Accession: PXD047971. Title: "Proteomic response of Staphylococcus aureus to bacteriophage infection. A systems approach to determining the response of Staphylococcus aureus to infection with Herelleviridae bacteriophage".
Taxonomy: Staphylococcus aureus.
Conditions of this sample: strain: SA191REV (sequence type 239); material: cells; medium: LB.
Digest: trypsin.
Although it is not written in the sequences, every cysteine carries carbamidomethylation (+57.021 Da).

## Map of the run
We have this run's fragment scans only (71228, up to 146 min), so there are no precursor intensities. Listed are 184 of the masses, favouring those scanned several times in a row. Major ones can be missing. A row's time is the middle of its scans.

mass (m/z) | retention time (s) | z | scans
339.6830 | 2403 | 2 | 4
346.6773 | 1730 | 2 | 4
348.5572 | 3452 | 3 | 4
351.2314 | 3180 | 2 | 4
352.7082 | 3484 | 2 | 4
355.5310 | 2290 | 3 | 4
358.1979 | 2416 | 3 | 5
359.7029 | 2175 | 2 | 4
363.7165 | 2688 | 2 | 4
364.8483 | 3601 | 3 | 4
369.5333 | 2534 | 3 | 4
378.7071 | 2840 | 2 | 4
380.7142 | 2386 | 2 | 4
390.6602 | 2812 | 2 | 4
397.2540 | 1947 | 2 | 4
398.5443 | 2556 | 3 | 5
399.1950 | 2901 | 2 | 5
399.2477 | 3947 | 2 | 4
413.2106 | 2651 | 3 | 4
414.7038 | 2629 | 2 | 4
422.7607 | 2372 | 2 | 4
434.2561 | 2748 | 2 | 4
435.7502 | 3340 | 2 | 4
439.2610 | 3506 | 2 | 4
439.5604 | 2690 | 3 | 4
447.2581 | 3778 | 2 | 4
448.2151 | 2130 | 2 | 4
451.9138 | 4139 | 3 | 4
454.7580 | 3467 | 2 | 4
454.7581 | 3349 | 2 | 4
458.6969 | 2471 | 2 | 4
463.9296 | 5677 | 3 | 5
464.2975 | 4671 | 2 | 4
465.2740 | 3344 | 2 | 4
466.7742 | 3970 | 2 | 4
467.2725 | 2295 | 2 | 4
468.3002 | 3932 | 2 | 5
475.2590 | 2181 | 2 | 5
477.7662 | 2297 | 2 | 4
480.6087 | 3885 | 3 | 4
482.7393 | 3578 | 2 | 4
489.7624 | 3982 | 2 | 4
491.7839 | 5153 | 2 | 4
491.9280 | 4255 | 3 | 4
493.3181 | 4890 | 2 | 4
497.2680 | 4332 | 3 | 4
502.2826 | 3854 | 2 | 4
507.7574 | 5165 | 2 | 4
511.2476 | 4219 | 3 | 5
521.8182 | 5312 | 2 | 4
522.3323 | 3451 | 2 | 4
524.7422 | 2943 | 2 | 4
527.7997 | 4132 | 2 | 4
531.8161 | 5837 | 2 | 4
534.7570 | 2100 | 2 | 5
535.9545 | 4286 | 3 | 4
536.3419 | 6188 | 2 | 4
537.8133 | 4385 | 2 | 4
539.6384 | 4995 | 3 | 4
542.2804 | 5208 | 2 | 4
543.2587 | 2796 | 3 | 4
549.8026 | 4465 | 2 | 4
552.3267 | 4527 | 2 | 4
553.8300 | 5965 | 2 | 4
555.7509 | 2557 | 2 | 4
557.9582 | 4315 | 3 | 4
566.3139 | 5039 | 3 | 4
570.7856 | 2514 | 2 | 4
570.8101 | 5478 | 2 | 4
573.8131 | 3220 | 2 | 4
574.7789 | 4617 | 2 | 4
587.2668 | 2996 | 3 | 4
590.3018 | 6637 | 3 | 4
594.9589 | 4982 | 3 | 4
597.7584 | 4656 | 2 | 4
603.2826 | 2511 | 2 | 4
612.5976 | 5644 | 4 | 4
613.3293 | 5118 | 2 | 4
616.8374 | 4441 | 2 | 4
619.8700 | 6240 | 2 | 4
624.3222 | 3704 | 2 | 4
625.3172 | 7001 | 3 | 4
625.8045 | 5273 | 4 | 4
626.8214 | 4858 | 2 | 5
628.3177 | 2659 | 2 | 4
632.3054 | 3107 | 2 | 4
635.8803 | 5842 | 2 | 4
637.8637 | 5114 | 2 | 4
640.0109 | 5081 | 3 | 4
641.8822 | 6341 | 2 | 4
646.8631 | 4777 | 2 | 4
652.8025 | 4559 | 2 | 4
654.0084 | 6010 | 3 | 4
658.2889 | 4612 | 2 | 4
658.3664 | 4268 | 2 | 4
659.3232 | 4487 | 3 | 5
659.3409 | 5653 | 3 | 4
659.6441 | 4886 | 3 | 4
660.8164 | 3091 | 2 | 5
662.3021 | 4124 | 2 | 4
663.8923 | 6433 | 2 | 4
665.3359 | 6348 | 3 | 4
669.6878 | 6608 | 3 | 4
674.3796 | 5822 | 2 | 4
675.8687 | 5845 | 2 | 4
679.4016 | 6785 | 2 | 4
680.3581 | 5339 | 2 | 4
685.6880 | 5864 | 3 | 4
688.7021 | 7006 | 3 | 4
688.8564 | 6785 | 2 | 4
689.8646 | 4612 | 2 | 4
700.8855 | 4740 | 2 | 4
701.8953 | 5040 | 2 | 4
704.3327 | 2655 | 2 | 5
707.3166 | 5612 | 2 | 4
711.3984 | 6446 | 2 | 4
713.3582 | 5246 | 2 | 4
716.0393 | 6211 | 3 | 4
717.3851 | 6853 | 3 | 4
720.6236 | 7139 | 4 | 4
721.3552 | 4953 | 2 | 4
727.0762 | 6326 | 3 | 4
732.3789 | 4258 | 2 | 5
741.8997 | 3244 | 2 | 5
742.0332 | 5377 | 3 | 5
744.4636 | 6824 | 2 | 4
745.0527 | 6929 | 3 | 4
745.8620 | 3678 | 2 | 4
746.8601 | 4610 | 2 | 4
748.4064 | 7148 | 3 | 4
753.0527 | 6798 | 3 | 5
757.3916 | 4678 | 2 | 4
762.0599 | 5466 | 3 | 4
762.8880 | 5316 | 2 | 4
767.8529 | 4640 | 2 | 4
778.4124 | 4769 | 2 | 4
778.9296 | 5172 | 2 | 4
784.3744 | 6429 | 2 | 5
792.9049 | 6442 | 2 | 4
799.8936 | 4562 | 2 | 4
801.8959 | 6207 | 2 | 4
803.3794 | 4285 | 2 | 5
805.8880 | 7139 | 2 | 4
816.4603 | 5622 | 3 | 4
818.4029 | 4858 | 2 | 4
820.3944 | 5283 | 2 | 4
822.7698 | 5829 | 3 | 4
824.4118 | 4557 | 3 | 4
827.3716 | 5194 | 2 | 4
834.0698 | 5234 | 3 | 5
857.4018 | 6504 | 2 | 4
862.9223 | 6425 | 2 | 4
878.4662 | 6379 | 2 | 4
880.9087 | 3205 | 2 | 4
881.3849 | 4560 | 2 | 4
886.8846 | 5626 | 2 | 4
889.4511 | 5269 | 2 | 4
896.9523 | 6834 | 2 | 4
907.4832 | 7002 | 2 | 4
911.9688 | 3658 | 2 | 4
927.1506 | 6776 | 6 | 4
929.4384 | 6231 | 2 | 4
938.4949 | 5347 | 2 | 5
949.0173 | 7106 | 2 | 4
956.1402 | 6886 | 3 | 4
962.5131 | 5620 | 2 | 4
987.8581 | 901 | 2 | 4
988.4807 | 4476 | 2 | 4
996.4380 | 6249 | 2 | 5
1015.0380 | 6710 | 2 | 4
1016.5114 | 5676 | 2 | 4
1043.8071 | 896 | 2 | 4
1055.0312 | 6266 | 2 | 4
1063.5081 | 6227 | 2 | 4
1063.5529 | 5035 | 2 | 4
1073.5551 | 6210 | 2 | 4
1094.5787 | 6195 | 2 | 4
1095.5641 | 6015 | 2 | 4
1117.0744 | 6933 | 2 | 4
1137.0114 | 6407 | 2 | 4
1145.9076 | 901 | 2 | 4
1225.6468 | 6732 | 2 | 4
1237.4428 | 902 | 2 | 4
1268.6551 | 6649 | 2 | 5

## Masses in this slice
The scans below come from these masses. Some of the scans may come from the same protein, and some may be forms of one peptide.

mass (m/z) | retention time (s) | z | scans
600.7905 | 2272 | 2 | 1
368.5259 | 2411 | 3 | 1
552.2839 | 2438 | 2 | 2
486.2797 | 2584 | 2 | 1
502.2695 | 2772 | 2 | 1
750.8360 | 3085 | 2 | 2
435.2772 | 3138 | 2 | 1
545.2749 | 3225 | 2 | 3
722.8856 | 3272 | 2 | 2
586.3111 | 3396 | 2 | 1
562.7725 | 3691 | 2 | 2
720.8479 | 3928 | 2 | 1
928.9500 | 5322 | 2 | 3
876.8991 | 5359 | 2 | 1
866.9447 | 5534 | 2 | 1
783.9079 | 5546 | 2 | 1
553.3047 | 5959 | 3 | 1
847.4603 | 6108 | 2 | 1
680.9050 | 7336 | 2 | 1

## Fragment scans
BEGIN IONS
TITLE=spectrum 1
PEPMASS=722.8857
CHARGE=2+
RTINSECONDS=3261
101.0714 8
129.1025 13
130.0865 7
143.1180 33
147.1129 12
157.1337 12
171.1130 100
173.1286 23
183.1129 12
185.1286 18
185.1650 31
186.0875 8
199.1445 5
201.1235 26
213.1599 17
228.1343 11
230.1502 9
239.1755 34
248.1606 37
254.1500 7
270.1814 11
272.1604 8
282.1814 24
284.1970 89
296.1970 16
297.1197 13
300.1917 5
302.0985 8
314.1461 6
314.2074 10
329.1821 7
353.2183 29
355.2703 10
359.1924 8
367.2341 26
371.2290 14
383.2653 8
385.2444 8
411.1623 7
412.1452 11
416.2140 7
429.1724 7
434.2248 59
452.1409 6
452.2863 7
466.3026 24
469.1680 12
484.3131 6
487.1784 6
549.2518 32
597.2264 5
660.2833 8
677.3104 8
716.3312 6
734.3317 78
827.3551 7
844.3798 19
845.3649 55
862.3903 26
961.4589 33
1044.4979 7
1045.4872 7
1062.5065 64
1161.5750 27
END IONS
Peak identities: y1 +K at 147.1129 | y2 +T at 248.1606 | y4 +GE at 434.2248 | y5 +D at 549.2518 | y6 +Q at 677.3104 | y7 +G at 734.3317 | y8 +Q at 862.3903 | y9 +V at 961.4589 | y10 +T at 1062.5065 | y11 +V at 1161.5750 | b2 +VA at 171.1130 | b3 +I at 284.1970 | b4 +V at 383.2653 | b5 +T at 484.3131 | y1-H2O at 129.1025 | y1-NH3 at 130.0865 | y2-H2O at 230.1502 | y3-H2O at 359.1924 | y4-H2O at 416.2140 | y6-NH3 at 660.2833 | y8-H2O at 844.3798 | y8-NH3 at 845.3649 | y10-H2O at 1044.4979 | y10-NH3 at 1045.4872 | b5-H2O at 466.3026 | a2 at 143.1180 | a4 at 355.2703 | int. AI-CO at 157.1337 | int. VT-CO at 173.1286 | int. VT-H2O at 183.1129 | int. AI at 185.1286 | int. IV-CO at 185.1650 | int. QG at 186.0875 | int. VT at 201.1235 | int. IV at 213.1599 | int. VQ at 228.1343 | int. VTV-H2O at 282.1814 | int. IVT-H2O at 296.1970 | int. VTV at 300.1917 | int. DGE at 302.0985 | int. QGQ at 314.1461 | int. IVT at 314.2074 | int. TVQ at 329.1821 | int. AIVT at 385.2444 | int. QGQD at 429.1724 | imm. Q at 101.0714
Candidate: VAIVTVQGQDGETK
Chance of being right: 0.99
Source protein: HlyD family efflux transporter periplasmic adaptor subunit (ACR79_08095, A0A0D3QA12)

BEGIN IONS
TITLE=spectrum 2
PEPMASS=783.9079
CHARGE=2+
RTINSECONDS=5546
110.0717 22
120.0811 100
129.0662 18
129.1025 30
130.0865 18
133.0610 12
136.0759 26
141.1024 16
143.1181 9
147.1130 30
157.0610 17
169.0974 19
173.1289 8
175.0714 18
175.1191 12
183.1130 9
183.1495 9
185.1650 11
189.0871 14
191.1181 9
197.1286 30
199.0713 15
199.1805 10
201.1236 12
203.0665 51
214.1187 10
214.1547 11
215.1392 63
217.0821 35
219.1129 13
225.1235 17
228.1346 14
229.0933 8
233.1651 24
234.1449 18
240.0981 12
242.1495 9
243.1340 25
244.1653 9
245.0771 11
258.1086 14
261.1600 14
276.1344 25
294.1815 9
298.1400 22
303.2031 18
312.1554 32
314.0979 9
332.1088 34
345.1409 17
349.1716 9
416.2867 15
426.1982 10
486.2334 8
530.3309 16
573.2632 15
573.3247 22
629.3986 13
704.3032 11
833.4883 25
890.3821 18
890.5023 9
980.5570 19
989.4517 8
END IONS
Peak identities: y1 +K at 147.1130 | y3 +GV at 303.2031 | y4 +I at 416.2867 | y5 +N at 530.3309 | y6 +V at 629.3986 | y8 +GF at 833.4883 | y9 +F at 980.5570 | b2 +EI at 243.1340 | y1-H2O at 129.1025 | y1-NH3 at 130.0865 | b2-H2O at 225.1235 | b3-H2O at 312.1554 | a2 at 215.1392 | int. SEQ at 345.1409 | imm. F at 120.0811
Candidate: EISEQFGFVNIGVK
Chance of being right: 0.99
Source protein: 5'-3' exonuclease (ypcP, A0A4P7P5Q9)
Probable second peptide in the scan: SDELFAGLPAEQTVWMSHSDK, 3+, precursor 783.37. Ions: b2 at 203.0665 | b3 at 332.1088 | y3 at 349.1716 | y4 at 486.2334 | y5 at 573.2632 | y6 at 704.3032 | y7 at 890.3821 | y8 at 989.4517

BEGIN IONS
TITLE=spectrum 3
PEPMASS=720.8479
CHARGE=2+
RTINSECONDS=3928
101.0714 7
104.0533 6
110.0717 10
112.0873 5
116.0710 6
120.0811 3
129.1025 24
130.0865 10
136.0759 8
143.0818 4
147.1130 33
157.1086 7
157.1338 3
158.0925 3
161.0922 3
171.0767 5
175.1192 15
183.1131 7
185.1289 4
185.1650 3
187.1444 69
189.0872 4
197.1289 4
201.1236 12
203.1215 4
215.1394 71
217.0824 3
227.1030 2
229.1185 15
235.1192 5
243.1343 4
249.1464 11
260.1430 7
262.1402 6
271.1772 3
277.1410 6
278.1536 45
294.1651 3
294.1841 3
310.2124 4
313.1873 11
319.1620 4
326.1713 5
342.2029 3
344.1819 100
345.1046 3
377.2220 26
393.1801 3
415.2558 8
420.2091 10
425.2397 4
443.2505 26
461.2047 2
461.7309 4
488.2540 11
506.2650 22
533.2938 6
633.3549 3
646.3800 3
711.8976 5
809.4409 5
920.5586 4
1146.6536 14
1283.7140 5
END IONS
Peak identities: y1 +K at 147.1130 | y2 +D at 262.1402 | y3 +G at 319.1620 | y4 +T at 420.2091 | y5 +I at 533.2938 | y6 +I at 646.3800 | y7 +Y at 809.4409 | b2 +ST at 189.0872 | y1-H2O at 129.1025 | y1-NH3 at 130.0865 | b2-H2O at 171.0767 | a2 at 161.0922 | imm. Y at 136.0759
Candidate: STDNDVYIITGDK
Chance of being right: 0.90
Source protein: 5'-3' exonuclease (ypcP, A0A4P7P5Q9)

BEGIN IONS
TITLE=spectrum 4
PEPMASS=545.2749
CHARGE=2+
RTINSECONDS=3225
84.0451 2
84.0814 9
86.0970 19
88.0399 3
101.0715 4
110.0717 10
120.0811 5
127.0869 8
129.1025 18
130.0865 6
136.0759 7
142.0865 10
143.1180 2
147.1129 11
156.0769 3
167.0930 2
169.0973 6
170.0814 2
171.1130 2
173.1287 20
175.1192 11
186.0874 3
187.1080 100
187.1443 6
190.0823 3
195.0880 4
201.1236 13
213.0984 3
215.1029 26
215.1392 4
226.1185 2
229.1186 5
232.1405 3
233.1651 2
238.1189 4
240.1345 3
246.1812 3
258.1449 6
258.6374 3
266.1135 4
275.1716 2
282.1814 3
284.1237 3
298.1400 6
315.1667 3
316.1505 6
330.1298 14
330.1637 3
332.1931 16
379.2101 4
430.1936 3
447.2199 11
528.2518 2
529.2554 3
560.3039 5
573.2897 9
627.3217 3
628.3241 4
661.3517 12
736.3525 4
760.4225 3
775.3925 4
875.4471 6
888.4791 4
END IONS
Peak identities: y1 +K at 147.1129 | y2 +Q at 275.1716 | y3 +G at 332.1931 | y4 +D at 447.2199 | y5 +I at 560.3039 | y6 +T at 661.3517 | y7 +V at 760.4225 | y8 +D at 875.4471 | b2 +DV at 215.1029 | b3 +D at 330.1298 | y1-H2O at 129.1025 | y1-NH3 at 130.0865 | y2-NH3 at 258.1449 | y3-NH3 at 315.1667 | y4-NH3 at 430.1936 | a1 at 88.0399 | a2 at 187.1080 | int. VT-CO at 173.1287 | int. GQ at 186.0874 | int. TI-CO at 187.1443 | int. VT at 201.1236 | int. TI at 215.1392 | int. ID at 229.1186 | int. DVT-H2O at 298.1400 | int. DVT at 316.1505 | int. TID at 330.1637 | imm. Q-NH3 at 84.0451 | imm. K-NH3 at 84.0814 | imm. L/I at 86.0970 | imm. Q at 101.0715
Candidate: DVDVTIDGQK
Chance of being right: 0.99
Source protein: HlyD family efflux transporter periplasmic adaptor subunit (ACR79_08095, A0A0D3QA12)

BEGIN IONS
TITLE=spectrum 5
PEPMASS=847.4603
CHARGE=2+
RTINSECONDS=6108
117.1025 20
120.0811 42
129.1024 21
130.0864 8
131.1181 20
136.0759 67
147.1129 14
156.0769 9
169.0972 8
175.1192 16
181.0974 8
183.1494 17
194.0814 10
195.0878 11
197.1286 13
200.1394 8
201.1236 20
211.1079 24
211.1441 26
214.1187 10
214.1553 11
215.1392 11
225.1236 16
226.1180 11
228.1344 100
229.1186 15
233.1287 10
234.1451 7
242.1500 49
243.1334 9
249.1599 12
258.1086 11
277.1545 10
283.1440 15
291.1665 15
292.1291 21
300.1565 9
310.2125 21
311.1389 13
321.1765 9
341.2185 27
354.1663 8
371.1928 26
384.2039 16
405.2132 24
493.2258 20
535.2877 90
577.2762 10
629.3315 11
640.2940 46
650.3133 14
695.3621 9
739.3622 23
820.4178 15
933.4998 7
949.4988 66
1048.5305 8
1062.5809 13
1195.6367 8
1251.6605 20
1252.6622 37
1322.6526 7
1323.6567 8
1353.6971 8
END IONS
Peak identities: y1 +K at 147.1129 | y2 +S at 234.1451 | y3 +S at 321.1765 | y5 +GD at 493.2258 | y6 +F at 640.2940 | y7 +V at 739.3622 | y9 +PI at 949.4988 | y10 +L at 1062.5809 | y12 +YQ at 1353.6971 | b2 +VQ at 228.1344 | b3 +I at 341.2185 | y1-H2O at 129.1024 | y1-NH3 at 130.0864 | b2-NH3 at 211.1079 | a2 at 200.1394 | int. PIV at 310.2125 | int. QIY at 405.2132 | int. PIVFGD at 629.3315 | imm. F at 120.0811 | imm. Y at 136.0759
Candidate: VQIYQLPIVFGDSSK
Chance of being right: 0.99
Source protein: Hydrolase in agr operon (P55177)

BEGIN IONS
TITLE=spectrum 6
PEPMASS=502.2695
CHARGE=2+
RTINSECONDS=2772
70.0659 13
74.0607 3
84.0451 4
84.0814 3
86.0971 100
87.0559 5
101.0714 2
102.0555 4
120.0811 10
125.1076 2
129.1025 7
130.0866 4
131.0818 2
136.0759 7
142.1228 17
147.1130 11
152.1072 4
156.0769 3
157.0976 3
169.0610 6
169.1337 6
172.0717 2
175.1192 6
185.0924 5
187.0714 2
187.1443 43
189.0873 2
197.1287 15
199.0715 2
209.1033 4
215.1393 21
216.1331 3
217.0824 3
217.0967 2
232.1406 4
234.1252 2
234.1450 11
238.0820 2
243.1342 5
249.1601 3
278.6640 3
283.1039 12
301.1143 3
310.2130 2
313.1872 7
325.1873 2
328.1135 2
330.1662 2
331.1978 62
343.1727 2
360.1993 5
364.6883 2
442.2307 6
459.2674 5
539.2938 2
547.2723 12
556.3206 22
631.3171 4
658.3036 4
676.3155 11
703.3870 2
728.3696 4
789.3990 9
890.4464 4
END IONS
Peak identities: y1 +K at 147.1130 | y2 +S at 234.1450 | y3 +P at 331.1978 | y5 +SE at 547.2723 | y6 +E at 676.3155 | y7 +L at 789.3990 | y8 +T at 890.4464 | b2 +IT at 215.1393 | y1-H2O at 129.1025 | y1-NH3 at 130.0866 | y2-H2O at 216.1331 | y3-H2O at 313.1872 | y4-H2O at 442.2307 | y6-H2O at 658.3036 | b2-H2O at 197.1287 | b3-H2O at 310.2130 | a2 at 187.1443 | int. PS-CO at 157.0976 | int. PS at 185.0924 | int. ES-CO at 189.0873 | int. ES-H2O at 199.0715 | int. ES at 217.0824 | int. LE at 243.1342 | int. LES at 330.1662 | imm. P at 70.0659 | imm. T at 74.0607 | imm. E-H2O at 84.0451 | imm. K-NH3 at 84.0814 | imm. L/I at 86.0971 | imm. E at 102.0555
Candidate: ITLESEPSK
Chance of being right: 0.99
Source protein: HlyD family efflux transporter periplasmic adaptor subunit (ACR79_08095, A0A0D3QA12)
Probable second peptide in the scan: EGNFPVQGR, 2+, precursor 502.25. Ions: y1 at 175.1192 | b2 at 187.0714 | y2 at 232.1406 | b3 at 301.1143 | y3 at 360.1993 | y4 at 459.2674 | y5 at 556.3206 | y6 at 703.3870

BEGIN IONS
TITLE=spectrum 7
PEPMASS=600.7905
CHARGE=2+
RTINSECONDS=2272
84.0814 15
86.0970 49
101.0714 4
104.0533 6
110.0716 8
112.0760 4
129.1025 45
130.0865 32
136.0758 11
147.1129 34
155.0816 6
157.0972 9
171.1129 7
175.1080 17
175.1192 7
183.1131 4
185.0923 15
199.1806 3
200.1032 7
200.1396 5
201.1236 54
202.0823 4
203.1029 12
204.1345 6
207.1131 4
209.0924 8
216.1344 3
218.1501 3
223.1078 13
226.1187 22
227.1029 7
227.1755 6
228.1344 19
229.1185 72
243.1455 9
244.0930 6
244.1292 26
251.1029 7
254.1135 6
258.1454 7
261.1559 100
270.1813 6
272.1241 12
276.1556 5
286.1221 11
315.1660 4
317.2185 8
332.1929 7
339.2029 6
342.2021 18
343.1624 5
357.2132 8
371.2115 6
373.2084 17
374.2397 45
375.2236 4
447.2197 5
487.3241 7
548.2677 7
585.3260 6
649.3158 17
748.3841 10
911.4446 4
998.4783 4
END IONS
Peak identities: y1 +K at 147.1129 | y2 +A at 218.1501 | y3 +N at 332.1929 | y4 +D at 447.2197 | y5 +T at 548.2677 | y6 +T at 649.3158 | y7 +V at 748.3841 | y8 +Y at 911.4446 | y9 +S at 998.4783 | b2 +TT at 203.1029 | y1-H2O at 129.1025 | y1-NH3 at 130.0865 | y2-H2O at 200.1396 | y2-NH3 at 201.1236 | y3-NH3 at 315.1660 | b2-H2O at 185.0923 | b3-H2O at 272.1241 | a2 at 175.1080 | imm. K-NH3 at 84.0814 | imm. Y at 136.0758
Candidate: TTSYVTTDNAK
Chance of being right: 0.99
Source protein: HlyD family efflux transporter periplasmic adaptor subunit (ACR79_08095, A0A0D3QA12)

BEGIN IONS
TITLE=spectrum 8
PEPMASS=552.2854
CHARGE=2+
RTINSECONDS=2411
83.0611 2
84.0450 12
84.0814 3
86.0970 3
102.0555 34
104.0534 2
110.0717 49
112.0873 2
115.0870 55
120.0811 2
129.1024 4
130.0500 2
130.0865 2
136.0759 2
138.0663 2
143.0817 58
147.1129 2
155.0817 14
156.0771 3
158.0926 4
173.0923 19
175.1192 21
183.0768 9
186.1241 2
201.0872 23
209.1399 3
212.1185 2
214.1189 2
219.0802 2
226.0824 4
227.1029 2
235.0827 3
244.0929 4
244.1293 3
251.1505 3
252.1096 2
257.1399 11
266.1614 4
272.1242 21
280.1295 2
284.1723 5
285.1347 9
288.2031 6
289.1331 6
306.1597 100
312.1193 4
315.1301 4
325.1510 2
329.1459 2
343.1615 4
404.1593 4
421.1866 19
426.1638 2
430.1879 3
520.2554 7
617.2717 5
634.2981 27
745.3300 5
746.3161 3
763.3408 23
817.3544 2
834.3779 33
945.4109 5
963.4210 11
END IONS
Peak identities: y1 +K at 147.1129 | y2 +H at 284.1723 | b2 +HF at 285.1347 | y1-H2O at 129.1024 | y1-NH3 at 130.0865 | y2-H2O at 266.1614 | b3-H2O at 430.1879 | a2 at 257.1399 | imm. K-NH3 at 84.0814 | imm. L/I at 86.0970 | imm. H at 110.0717 | imm. F at 120.0811 | imm. Y at 136.0759
Candidate: HFYATSLHK
Chance of being right: 0.90
Source protein: 5'-3' exonuclease (ypcP, A0A4P7P5Q9)
Probable second peptide in the scan: AAEAENVDMR, 2+, precursor 553.25. Ions: b2 at 143.0817 | y1 at 175.1192 | b3 at 272.1242 | y2 at 306.1597 | b4 at 343.1615 | y3 at 421.1866 | y4 at 520.2554 | y5 at 634.2981 | y6 at 763.3408 | y7 at 834.3779 | y8 at 963.4210

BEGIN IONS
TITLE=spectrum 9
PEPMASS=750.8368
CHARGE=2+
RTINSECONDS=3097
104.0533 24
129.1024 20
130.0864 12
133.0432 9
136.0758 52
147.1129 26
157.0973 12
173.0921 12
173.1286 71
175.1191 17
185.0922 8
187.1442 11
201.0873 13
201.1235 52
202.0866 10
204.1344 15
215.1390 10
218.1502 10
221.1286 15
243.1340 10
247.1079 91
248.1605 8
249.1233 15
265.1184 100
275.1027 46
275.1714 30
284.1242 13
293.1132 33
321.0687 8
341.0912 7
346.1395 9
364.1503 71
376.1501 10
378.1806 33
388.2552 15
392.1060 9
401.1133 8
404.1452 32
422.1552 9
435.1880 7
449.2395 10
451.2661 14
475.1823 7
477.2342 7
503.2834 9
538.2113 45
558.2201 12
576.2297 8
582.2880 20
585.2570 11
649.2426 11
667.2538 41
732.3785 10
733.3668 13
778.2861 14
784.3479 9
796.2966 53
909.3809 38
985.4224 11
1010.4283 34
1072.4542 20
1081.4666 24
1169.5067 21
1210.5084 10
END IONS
Peak identities: y1 +K at 147.1129 | y2 +T at 248.1605 | y5 +GNY at 582.2880 | y7 +SD at 784.3479 | y9 +SN at 985.4224 | y10 +S at 1072.4542 | y11 +P at 1169.5067 | y11++ at 585.2570 | b2 +SL at 201.1235 | y1-H2O at 129.1024 | y1-NH3 at 130.0864 | a2 at 173.1286 | imm. M at 104.0533 | imm. Y at 136.0758
Candidate: SLMPSSNSDGNYTK
Chance of being right: 0.99
Source protein: HlyD family efflux transporter periplasmic adaptor subunit (ACR79_08095, A0A0D3QA12)

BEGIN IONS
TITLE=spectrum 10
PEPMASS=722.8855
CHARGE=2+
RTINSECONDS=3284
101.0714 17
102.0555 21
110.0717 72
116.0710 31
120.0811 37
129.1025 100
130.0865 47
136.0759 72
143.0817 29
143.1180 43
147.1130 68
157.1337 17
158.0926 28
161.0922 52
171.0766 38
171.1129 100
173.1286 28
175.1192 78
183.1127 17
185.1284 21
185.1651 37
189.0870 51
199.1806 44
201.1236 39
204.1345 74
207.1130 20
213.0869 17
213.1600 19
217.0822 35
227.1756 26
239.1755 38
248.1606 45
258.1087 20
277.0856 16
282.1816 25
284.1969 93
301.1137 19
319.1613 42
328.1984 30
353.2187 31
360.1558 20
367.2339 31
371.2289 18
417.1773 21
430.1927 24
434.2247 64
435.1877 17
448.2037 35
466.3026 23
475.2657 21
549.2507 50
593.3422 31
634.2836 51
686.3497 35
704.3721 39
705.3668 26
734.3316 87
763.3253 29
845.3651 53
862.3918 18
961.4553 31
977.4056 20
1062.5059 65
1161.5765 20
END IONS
The same precursor as scan 1 and at about the same time. Shared peaks include that scan's y2, y4, y5, y7, y8, y9, y10 and y11.
Peak identities: y1 +K at 147.1130 | y2 +T at 248.1606 | y4 +GE at 434.2247 | y5 +D at 549.2507 | y7 +GQ at 734.3316 | y8 +Q at 862.3918 | y9 +V at 961.4553 | y10 +T at 1062.5059 | y11 +V at 1161.5765 | b2 +VA at 171.1129 | b3 +I at 284.1969 | y1-H2O at 129.1025 | y1-NH3 at 130.0865 | y8-NH3 at 845.3651 | b5-H2O at 466.3026 | a2 at 143.1180 | int. GQD at 301.1137 | imm. Q at 101.0714 | imm. E at 102.0555
Candidate: VAIVTVQGQDGETK
Chance of being right: 0.99
Source protein: HlyD family efflux transporter periplasmic adaptor subunit (ACR79_08095, A0A0D3QA12)
Probable second peptide in the scan: TSSEMM(ox)EWEDGK, 2+, precursor 723.28. Ions: b2 at 189.0870 | y2 at 204.1345 | y3 at 319.1613 | y4 at 448.2037 | y5 at 634.2836 | y6 at 763.3253

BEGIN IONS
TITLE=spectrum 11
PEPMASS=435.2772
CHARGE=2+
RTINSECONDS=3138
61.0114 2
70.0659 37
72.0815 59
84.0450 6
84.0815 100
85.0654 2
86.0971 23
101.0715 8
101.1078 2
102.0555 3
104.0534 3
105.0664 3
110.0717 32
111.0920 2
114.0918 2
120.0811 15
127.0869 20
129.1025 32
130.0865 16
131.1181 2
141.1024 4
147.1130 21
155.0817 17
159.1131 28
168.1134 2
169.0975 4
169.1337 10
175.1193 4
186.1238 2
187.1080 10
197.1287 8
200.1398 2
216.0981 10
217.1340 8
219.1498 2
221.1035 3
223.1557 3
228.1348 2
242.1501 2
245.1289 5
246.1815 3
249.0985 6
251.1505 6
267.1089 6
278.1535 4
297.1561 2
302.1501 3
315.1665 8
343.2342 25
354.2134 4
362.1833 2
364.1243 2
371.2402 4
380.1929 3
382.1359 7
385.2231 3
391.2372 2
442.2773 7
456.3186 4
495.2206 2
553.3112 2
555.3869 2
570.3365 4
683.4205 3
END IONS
Peak identities: y1 +K at 147.1130 | y2 +V at 246.1815 | y3 +P at 343.2342 | y4 +I at 456.3186 | y5 +V at 555.3869 | b2 +VS at 187.1080 | b3 +Q at 315.1665 | y1-H2O at 129.1025 | y1-NH3 at 130.0865 | b2-H2O at 169.0975 | b3-H2O at 297.1561 | a2 at 159.1131 | imm. P at 70.0659 | imm. V at 72.0815 | imm. Q-NH3 at 84.0450 | imm. K-NH3 at 84.0815 | imm. L/I at 86.0971 | imm. Q at 101.0715 | imm. K at 101.1078
Candidate: VSQVIPVK
Chance of being right: 0.99
Source protein: HlyD family efflux transporter periplasmic adaptor subunit (ACR79_08095, A0A0D3QA12)

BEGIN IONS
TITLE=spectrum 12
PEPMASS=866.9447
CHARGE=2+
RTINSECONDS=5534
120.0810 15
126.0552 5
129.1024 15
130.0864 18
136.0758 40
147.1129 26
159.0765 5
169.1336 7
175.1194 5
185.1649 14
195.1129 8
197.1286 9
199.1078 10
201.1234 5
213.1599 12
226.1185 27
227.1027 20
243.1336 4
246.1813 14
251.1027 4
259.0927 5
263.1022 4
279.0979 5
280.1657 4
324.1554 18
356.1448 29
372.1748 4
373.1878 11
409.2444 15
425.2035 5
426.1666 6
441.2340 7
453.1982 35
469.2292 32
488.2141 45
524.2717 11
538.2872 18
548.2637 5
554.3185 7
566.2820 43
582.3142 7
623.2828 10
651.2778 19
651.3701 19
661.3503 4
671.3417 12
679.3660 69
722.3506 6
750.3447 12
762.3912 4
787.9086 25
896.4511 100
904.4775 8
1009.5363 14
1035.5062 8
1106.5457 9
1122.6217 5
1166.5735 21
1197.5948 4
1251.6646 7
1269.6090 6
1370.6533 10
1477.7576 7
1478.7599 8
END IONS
Peak identities: y1 +K at 147.1129 | y2 +V at 246.1813 | y3 +Y at 409.2444 | y4 +D at 524.2717 | y5 +F at 671.3417 | y7 +PQ at 896.4511 | y8 +I at 1009.5363 | y9 +L at 1122.6217 | y10 +E at 1251.6646 | y12 +PE at 1477.7576 | y13++ +P at 787.9086 | b2 +SA at 159.0765 | y1-H2O at 129.1024 | y1-NH3 at 130.0864 | int. PPE at 324.1554 | int. PEE at 356.1448 | int. EEL at 372.1748 | int. PQF at 373.1878 | int. FDY at 426.1666 | int. PPEE at 453.1982 | int. PEEL at 469.2292 | int. PQFD at 488.2141 | int. PPEEL at 566.2820 | int. PEELI at 582.3142 | int. PQFDY at 651.2778 | int. PPEELI at 679.3660 | int. PQFDYV at 750.3447 | imm. F at 120.0810 | imm. Y at 136.0758 | y12 13C at 1478.7599
Candidate: SAPPEELIPQFDYVK
Chance of being right: 0.99
Source protein: 5'-3' exonuclease (ypcP, A0A4P7P5Q9)

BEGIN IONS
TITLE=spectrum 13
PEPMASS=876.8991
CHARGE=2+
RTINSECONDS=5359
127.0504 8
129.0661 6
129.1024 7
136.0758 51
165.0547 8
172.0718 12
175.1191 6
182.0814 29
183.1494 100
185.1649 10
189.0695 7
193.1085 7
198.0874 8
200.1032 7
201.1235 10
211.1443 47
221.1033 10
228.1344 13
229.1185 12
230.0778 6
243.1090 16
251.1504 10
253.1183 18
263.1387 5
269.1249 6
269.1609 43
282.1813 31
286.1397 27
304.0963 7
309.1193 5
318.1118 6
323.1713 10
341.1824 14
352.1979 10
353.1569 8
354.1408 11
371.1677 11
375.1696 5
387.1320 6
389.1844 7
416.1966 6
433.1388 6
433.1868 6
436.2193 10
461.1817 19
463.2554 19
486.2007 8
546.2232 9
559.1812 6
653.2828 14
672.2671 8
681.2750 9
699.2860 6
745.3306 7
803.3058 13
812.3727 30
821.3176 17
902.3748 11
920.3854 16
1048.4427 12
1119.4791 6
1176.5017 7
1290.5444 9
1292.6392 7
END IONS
Peak identities: y1 +Y at 182.0814 | y2 +A at 253.1183 | y4 +PI at 463.2554 | b2 +LD at 229.1185 | b3 +G at 286.1397 | b5 +ME at 546.2232 | b8 +GSM at 821.3176 | b9 +V at 920.3854 | b10 +Q at 1048.4427 | b11 +A at 1119.4791 | b12 +G at 1176.5017 | b13 +N at 1290.5444 | b7-H2O at 672.2671 | b8-H2O at 803.3058 | b9-H2O at 902.3748 | a2 at 201.1235 | int. AGN at 243.1090 | int. GNP at 269.1249 | int. PIA at 282.1813 | int. DGM at 304.0963 | int. GME at 318.1118 | int. QAGN at 371.1677 | int. GSMV at 375.1696 | int. DGME at 433.1388 | imm. Y at 136.0758
Candidate: LDGMEGSMVQAGNPIAY
Chance of being right: 0.99
Source protein: HlyD family efflux transporter periplasmic adaptor subunit (ACR79_08095, A0A0D3QA12)

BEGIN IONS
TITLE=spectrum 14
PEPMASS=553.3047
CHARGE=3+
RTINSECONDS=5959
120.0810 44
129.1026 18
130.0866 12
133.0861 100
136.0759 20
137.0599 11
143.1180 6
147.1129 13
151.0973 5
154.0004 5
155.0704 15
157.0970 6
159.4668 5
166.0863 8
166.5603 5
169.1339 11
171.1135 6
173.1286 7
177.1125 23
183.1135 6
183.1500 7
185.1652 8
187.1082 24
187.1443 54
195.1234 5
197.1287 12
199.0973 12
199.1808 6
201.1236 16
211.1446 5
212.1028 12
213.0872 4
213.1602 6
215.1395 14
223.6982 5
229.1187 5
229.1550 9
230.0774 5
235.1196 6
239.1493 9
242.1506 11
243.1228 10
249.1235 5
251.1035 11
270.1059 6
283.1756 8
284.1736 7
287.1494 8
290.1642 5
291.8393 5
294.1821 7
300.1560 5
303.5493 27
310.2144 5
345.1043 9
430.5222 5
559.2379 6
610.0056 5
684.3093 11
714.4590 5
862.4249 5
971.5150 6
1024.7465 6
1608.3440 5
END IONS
Peak identities: no ion series assigned
Candidate: not identified

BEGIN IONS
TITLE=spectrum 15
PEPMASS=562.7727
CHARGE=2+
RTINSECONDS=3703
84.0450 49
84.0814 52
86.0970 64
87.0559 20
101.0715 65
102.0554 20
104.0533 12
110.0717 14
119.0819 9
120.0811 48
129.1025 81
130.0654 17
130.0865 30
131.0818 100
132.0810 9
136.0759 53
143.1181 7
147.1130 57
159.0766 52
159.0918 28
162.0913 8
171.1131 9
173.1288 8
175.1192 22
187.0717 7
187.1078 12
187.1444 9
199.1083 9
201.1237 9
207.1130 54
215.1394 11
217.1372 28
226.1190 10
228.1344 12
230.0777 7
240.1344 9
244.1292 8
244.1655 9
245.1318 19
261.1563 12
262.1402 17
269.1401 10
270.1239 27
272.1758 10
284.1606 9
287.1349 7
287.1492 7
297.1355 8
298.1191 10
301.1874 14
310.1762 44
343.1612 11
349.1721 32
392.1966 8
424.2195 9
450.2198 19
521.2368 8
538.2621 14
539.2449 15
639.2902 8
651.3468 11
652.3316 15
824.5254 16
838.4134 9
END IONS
Peak identities: no ion series assigned
Candidate: no reliable match

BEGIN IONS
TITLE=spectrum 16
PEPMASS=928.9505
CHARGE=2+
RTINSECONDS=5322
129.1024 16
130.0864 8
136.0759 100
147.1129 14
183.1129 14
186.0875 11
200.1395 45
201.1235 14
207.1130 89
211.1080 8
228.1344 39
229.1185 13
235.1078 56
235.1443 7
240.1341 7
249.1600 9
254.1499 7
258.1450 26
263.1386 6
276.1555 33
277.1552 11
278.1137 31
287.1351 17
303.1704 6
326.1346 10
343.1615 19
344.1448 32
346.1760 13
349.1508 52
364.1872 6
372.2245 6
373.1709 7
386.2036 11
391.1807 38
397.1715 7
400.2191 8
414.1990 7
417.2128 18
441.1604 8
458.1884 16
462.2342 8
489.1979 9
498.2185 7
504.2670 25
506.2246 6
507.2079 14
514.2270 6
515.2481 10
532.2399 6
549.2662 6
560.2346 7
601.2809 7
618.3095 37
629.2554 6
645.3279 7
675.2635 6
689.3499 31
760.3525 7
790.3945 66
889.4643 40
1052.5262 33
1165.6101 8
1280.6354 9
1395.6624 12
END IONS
Peak identities: y1 +K at 147.1129 | y2 +E at 276.1555 | y3 +D at 391.1807 | y4 +I at 504.2670 | y5 +N at 618.3095 | y6 +A at 689.3499 | y7 +T at 790.3945 | y8 +V at 889.4643 | y9 +Y at 1052.5262 | y10 +L at 1165.6101 | y11 +D at 1280.6354 | y12 +D at 1395.6624 | b2 +AY at 235.1078 | b3 +N at 349.1508 | b4 +L at 462.2342 | y1-H2O at 129.1024 | y1-NH3 at 130.0864 | y2-H2O at 258.1450 | y3-H2O at 373.1709 | y5-NH3 at 601.2809 | b5-NH3 at 560.2346 | b6-NH3 at 675.2635 | a2 at 207.1130 | int. VT-H2O at 183.1129 | int. AN at 186.0875 | int. NL-CO at 200.1395 | int. VT at 201.1235 | int. NL at 228.1344 | int. LD at 229.1185 | int. YV-CO at 235.1443 | int. LY-CO at 249.1600 | int. YV at 263.1386 | int. LY at 277.1552 | int. YN at 278.1137 | int. TAN at 287.1351 | int. NLD at 343.1615 | int. LDD at 344.1448 | int. YVT-H2O at 346.1760 | int. YVT at 364.1872 | int. VTAN at 386.2036 | int. TANI at 400.2191 | int. ANID at 414.1990 | int. NLDD at 458.1884 | int. YNLD at 506.2246 | int. DDLY at 507.2079 | imm. Y at 136.0759
Candidate: AYNLDDLYVTANIDEK
Chance of being right: 0.99
Source protein: HlyD family efflux transporter periplasmic adaptor subunit (ACR79_08095, A0A0D3QA12)

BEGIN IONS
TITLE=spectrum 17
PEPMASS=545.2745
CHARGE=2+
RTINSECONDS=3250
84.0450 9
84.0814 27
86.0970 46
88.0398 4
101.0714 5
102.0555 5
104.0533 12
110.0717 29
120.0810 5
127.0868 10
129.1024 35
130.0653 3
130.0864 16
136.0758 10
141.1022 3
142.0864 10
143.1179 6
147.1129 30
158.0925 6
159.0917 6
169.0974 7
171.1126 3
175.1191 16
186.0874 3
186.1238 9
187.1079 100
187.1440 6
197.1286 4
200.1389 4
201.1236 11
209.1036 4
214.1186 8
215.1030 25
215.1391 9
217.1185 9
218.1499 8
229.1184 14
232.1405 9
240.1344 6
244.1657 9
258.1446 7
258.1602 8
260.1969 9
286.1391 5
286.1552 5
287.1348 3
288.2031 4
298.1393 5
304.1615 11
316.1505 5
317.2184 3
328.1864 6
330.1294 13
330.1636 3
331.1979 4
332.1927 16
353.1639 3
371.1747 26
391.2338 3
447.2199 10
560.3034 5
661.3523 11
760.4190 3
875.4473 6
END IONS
Same precursor as scan 4 and at about the same time. Shared peaks include that scan's b3, y1, y3, y4, y5, y6, y7 and y8.
Peak identities: y1 +K at 147.1129 | y3 +GQ at 332.1927 | y4 +D at 447.2199 | y5 +I at 560.3034 | y6 +T at 661.3523 | y7 +V at 760.4190 | y8 +D at 875.4473 | b2 +DV at 215.1030 | b3 +D at 330.1294 | y1-H2O at 129.1024 | y1-NH3 at 130.0864 | y2-NH3 at 258.1446 | a1 at 88.0398 | a2 at 187.1079 | int. GQ-CO at 158.0925 | int. GQ at 186.0874 | int. TI-CO at 187.1440 | int. TI-H2O at 197.1286 | int. VT at 201.1236 | int. TI at 215.1391 | int. ID at 229.1184 | int. IDG at 286.1391 | int. DVT-H2O at 298.1393 | int. DVT at 316.1505 | int. TID at 330.1636 | imm. Q-NH3 at 84.0450 | imm. K-NH3 at 84.0814 | imm. L/I at 86.0970 | imm. Q at 101.0714
Candidate: DVDVTIDGQK
Chance of being right: 0.99
Source protein: HlyD family efflux transporter periplasmic adaptor subunit (ACR79_08095, A0A0D3QA12)

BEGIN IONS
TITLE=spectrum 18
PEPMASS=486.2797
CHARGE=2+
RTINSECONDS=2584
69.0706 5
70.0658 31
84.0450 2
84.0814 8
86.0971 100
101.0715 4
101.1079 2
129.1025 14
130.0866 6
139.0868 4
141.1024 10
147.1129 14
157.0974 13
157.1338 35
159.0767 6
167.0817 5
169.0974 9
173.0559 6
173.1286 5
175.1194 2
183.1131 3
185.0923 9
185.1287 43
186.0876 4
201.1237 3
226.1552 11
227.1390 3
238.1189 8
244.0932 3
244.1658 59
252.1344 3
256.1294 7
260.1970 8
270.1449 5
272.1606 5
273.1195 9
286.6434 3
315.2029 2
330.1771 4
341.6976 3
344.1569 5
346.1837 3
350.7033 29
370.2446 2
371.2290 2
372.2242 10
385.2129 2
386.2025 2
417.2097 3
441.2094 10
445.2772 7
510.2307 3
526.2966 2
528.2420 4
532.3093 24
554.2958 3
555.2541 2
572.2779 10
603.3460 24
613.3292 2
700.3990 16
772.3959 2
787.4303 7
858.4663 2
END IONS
Peak identities: y1 +K at 147.1129 | y2 +I at 260.1970 | y4 +GQ at 445.2772 | y5 +S at 532.3093 | y6 +A at 603.3460 | y7 +P at 700.3990 | y7++ at 350.7033 | y8 +S at 787.4303 | y9 +A at 858.4663 | b2 +IA at 185.1287 | b3 +S at 272.1606 | y1-H2O at 129.1025 | y1-NH3 at 130.0866 | y3-H2O at 370.2446 | y3-NH3 at 371.2290 | y7-H2O++ at 341.6976 | y8-H2O++ at 385.2129 | a2 at 157.1338 | a3 at 244.1658 | int. PA-CO at 141.1024 | int. SP-CO at 157.0974 | int. AS at 159.0767 | int. SP-H2O at 167.0817 | int. PA at 169.0974 | int. SP at 185.0923 | int. GQ at 186.0876 | int. ASP-H2O at 238.1189 | int. ASP at 256.1294 | int. SGQ at 273.1195 | int. ASGQ at 344.1569 | int. SGQI at 386.2025 | int. PASGQ at 441.2094 | int. PASGQI at 554.2958 | imm. P at 70.0658 | imm. Q-NH3 at 84.0450 | imm. K-NH3 at 84.0814 | imm. L/I at 86.0971 | imm. Q at 101.0715 | imm. K at 101.1079
Candidate: IASPASGQIK
Chance of being right: 0.99
Source protein: HlyD family efflux transporter periplasmic adaptor subunit (ACR79_08095, A0A0D3QA12)

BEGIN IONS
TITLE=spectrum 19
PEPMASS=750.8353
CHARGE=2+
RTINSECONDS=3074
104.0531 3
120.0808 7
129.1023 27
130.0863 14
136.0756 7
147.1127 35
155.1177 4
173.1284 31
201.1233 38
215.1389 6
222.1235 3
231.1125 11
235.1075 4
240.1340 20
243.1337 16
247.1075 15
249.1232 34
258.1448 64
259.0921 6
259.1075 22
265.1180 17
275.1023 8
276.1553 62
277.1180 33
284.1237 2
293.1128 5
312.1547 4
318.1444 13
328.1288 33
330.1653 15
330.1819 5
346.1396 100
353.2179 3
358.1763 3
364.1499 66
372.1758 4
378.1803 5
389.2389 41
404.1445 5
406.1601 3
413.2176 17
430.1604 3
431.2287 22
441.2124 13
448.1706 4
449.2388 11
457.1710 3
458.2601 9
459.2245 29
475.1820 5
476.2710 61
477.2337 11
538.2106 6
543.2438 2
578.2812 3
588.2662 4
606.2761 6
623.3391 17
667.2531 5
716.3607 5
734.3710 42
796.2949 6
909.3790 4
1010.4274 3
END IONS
Peak identities: no ion series assigned
Candidate: no confident match

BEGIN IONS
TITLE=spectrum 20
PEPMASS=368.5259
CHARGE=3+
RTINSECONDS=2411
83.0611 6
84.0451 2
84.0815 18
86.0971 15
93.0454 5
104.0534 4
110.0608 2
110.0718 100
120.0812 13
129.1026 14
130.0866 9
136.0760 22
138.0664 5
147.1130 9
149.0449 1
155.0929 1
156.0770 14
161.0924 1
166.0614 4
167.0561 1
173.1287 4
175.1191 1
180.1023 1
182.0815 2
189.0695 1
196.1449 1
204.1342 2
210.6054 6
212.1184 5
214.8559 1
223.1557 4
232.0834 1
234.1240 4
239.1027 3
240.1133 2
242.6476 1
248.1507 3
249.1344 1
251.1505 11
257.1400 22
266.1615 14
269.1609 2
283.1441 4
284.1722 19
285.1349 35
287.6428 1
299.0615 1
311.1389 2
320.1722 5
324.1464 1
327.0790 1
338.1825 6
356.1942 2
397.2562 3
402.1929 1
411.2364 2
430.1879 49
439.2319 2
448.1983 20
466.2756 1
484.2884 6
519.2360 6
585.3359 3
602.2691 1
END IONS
Same neutral mass as scan 8, in a different charge state and at about the same time. The peaks in common include that scan's b2, y1 and y2.
Peak identities: y1 +K at 147.1130 | y2 +H at 284.1722 | y3 +L at 397.2562 | y4 +S at 484.2884 | y4++ at 242.6476 | y5 +T at 585.3359 | b2 +HF at 285.1349 | b3 +Y at 448.1983 | b4 +A at 519.2360 | y1-H2O at 129.1026 | y1-NH3 at 130.0866 | y2-H2O at 266.1615 | y4-H2O at 466.2756 | b3-H2O at 430.1879 | b5-H2O at 602.2691 | a2 at 257.1400 | int. LH-CO at 223.1557 | int. LH at 251.1505 | int. FY-CO at 283.1441 | int. FY at 311.1389 | int. SLH-H2O at 320.1722 | int. SLH at 338.1825 | int. TSLH at 439.2319 | imm. K-NH3 at 84.0815 | imm. L/I at 86.0971 | imm. H at 110.0718 | imm. F at 120.0812 | imm. Y at 136.0760
Candidate: HFYATSLHK
Chance of being right: 0.99
Source protein: 5'-3' exonuclease (ypcP, A0A4P7P5Q9)

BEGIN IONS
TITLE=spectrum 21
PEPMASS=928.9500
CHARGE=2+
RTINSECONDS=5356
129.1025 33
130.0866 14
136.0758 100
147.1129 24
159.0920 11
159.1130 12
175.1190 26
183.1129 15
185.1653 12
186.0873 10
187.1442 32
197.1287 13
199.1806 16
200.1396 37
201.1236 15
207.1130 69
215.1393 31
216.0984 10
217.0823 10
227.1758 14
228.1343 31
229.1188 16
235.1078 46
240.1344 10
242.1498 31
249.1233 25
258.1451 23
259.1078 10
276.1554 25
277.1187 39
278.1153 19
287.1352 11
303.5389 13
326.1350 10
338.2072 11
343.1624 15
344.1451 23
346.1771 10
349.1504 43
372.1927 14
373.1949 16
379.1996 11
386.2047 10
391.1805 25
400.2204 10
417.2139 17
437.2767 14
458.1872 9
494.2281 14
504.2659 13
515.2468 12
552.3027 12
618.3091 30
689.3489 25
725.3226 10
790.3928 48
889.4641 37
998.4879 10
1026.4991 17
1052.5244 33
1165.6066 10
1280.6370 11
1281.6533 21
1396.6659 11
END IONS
The same precursor as scan 16. Shared peaks include scan 16's y4, y5, y6, y7, y8, y9, y10 and y11.
Peak identities: y1 +K at 147.1129 | y2 +E at 276.1554 | y3 +D at 391.1805 | y4 +I at 504.2659 | y5 +N at 618.3091 | y6 +A at 689.3489 | y7 +T at 790.3928 | y8 +V at 889.4641 | y9 +Y at 1052.5244 | y10 +L at 1165.6066 | y11 +D at 1280.6370 | b2 +AY at 235.1078 | b3 +N at 349.1504 | y1-H2O at 129.1025 | y1-NH3 at 130.0866 | y2-H2O at 258.1451 | a2 at 207.1130 | int. VT-H2O at 183.1129 | int. AN at 186.0873 | int. NL-CO at 200.1396 | int. VT at 201.1236 | int. NL at 228.1343 | int. LD at 229.1188 | int. YN at 278.1153 | int. TAN at 287.1352 | int. NLD at 343.1624 | int. LDD at 344.1451 | int. VTAN at 386.2047 | int. TANI at 400.2204 | int. NLDD at 458.1872 | imm. Y at 136.0758
Candidate: AYNLDDLYVTANIDEK
Chance of being right: 0.99
Source protein: HlyD family efflux transporter periplasmic adaptor subunit (ACR79_08095, A0A0D3QA12)

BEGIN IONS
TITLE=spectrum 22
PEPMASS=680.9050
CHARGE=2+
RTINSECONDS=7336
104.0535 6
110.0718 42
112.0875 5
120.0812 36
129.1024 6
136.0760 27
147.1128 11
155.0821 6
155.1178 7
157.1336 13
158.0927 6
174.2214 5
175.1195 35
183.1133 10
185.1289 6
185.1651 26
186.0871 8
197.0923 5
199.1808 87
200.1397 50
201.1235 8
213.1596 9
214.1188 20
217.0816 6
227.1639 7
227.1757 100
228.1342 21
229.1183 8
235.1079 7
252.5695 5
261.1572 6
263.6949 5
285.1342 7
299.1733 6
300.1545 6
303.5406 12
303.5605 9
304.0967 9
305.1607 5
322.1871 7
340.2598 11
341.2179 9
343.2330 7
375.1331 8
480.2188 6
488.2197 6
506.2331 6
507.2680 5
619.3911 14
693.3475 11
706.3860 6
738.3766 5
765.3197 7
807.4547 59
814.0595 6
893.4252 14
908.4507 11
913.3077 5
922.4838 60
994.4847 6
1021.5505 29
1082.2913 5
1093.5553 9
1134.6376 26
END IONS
Peak identities: y1 +R at 175.1195 | y2 +F at 322.1871 | y5 +ALL at 619.3911 | y7 +GM at 807.4547 | y8 +D at 922.4838 | y9 +V at 1021.5505 | y10 +L at 1134.6376 | b2 +IL at 227.1757 | b3 +L at 340.2598 | y1-NH3 at 158.0927 | y2-NH3 at 305.1607 | a2 at 199.1808 | int. AL-CO at 157.1336 | int. AL at 185.1289 | int. LV-CO at 185.1651 | int. LV at 213.1596 | int. DGM at 304.0967 | int. DGMA at 375.1331 | imm. M at 104.0535 | imm. R-NH3 at 112.0875 | imm. F at 120.0812
Candidate: ILLVDGMALLFR
Chance of being right: 0.99
Source protein: 5'-3' exonuclease (ypcP, A0A4P7P5Q9)

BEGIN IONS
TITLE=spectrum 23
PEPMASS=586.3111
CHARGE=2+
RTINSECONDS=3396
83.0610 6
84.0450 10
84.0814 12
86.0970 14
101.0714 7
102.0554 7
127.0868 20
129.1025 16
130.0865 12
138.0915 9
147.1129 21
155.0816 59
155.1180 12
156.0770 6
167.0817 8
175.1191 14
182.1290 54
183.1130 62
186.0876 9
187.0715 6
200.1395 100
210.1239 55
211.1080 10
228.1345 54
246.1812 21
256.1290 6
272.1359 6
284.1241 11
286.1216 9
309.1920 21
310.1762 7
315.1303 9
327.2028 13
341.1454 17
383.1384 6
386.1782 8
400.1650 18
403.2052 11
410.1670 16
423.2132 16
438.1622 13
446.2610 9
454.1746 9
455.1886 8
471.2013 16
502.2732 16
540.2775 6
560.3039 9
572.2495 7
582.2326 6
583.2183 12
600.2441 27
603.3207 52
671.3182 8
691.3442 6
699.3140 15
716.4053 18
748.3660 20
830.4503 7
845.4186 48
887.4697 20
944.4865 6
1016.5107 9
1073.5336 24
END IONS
Peak identities: y1 +K at 147.1129 | y2 +V at 246.1812 | y4 +AE at 446.2610 | y5 +N at 560.3039 | y6 +M at 691.3442 | y7 +G at 748.3660 | y8 +P at 845.4186 | y8++ at 423.2132 | y9 +V at 944.4865 | b2 +QV at 228.1345 | b3 +V at 327.2028 | y1-H2O at 129.1025 | y1-NH3 at 130.0865 | b2-H2O at 210.1239 | b2-NH3 at 211.1080 | b3-H2O at 309.1920 | b3-NH3 at 310.1762 | a1 at 101.0714 | a2 at 200.1395 | int. PGM at 286.1216 | int. NAE at 315.1303 | int. PGMN at 400.1650 | int. PGMNA at 471.2013 | int. PGMNAE at 600.2441 | imm. E-H2O at 84.0450 | imm. K-NH3 at 84.0814 | imm. E at 102.0554
Candidate: QVVPGMNAEVK
Chance of being right: 0.99
Source protein: HlyD family efflux transporter periplasmic adaptor subunit (ACR79_08095, A0A0D3QA12)

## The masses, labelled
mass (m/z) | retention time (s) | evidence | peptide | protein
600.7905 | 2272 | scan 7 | TTSYVTTDNAK | HlyD family efflux transporter periplasmic adaptor subunit (A0A0D3QA12)
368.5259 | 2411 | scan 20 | HFYATSLHK | ypcP
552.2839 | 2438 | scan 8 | HFYATSLHK | ypcP
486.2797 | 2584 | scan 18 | IASPASGQIK | HlyD family efflux transporter periplasmic adaptor subunit (A0A0D3QA12)
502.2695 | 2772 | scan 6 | ITLESEPSK | HlyD family efflux transporter periplasmic adaptor subunit (A0A0D3QA12)
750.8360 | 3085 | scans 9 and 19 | SLMPSSNSDGNYTK | HlyD family efflux transporter periplasmic adaptor subunit (A0A0D3QA12)
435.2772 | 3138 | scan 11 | VSQVIPVK | HlyD family efflux transporter periplasmic adaptor subunit (A0A0D3QA12)
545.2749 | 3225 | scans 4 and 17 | DVDVTIDGQK | HlyD family efflux transporter periplasmic adaptor subunit (A0A0D3QA12)
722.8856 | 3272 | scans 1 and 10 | VAIVTVQGQDGETK | HlyD family efflux transporter periplasmic adaptor subunit (A0A0D3QA12)
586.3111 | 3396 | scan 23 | QVVPGMNAEVK | HlyD family efflux transporter periplasmic adaptor subunit (A0A0D3QA12)
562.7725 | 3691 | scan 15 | unknown | -
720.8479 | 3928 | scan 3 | STDNDVYIITGDK | ypcP
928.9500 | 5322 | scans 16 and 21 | AYNLDDLYVTANIDEK | HlyD family efflux transporter periplasmic adaptor subunit (A0A0D3QA12)
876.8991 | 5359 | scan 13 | LDGMEGSMVQAGNPIAY | HlyD family efflux transporter periplasmic adaptor subunit (A0A0D3QA12)
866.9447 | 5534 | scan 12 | SAPPEELIPQFDYVK | ypcP
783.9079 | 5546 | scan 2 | EISEQFGFVNIGVK | ypcP
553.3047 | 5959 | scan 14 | unknown | -
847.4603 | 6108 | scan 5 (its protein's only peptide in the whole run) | VQIYQLPIVFGDSSK | Hydrolase in agr operon (P55177) (rests on one peptide)
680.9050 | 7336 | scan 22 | ILLVDGMALLFR | ypcP

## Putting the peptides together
- Scans 1, 4, 6, 7, 9, 10, 11, 13, 16, 17, 18, 21 and 23: 10 peptides of HlyD family efflux transporter periplasmic adaptor subunit (ACR79_08095, A0A0D3QA12). These scans cover residues 29-39, 47-56, 72-85, 100-132, 142-151 and 170-211 of its 215 residues.
- Scans 2, 3, 8, 12, 20 and 22: 5 peptides of 5'-3' exonuclease (ypcP, A0A4P7P5Q9). These scans cover residues 5-25, 82-110 and 126-138 of its 292 residues.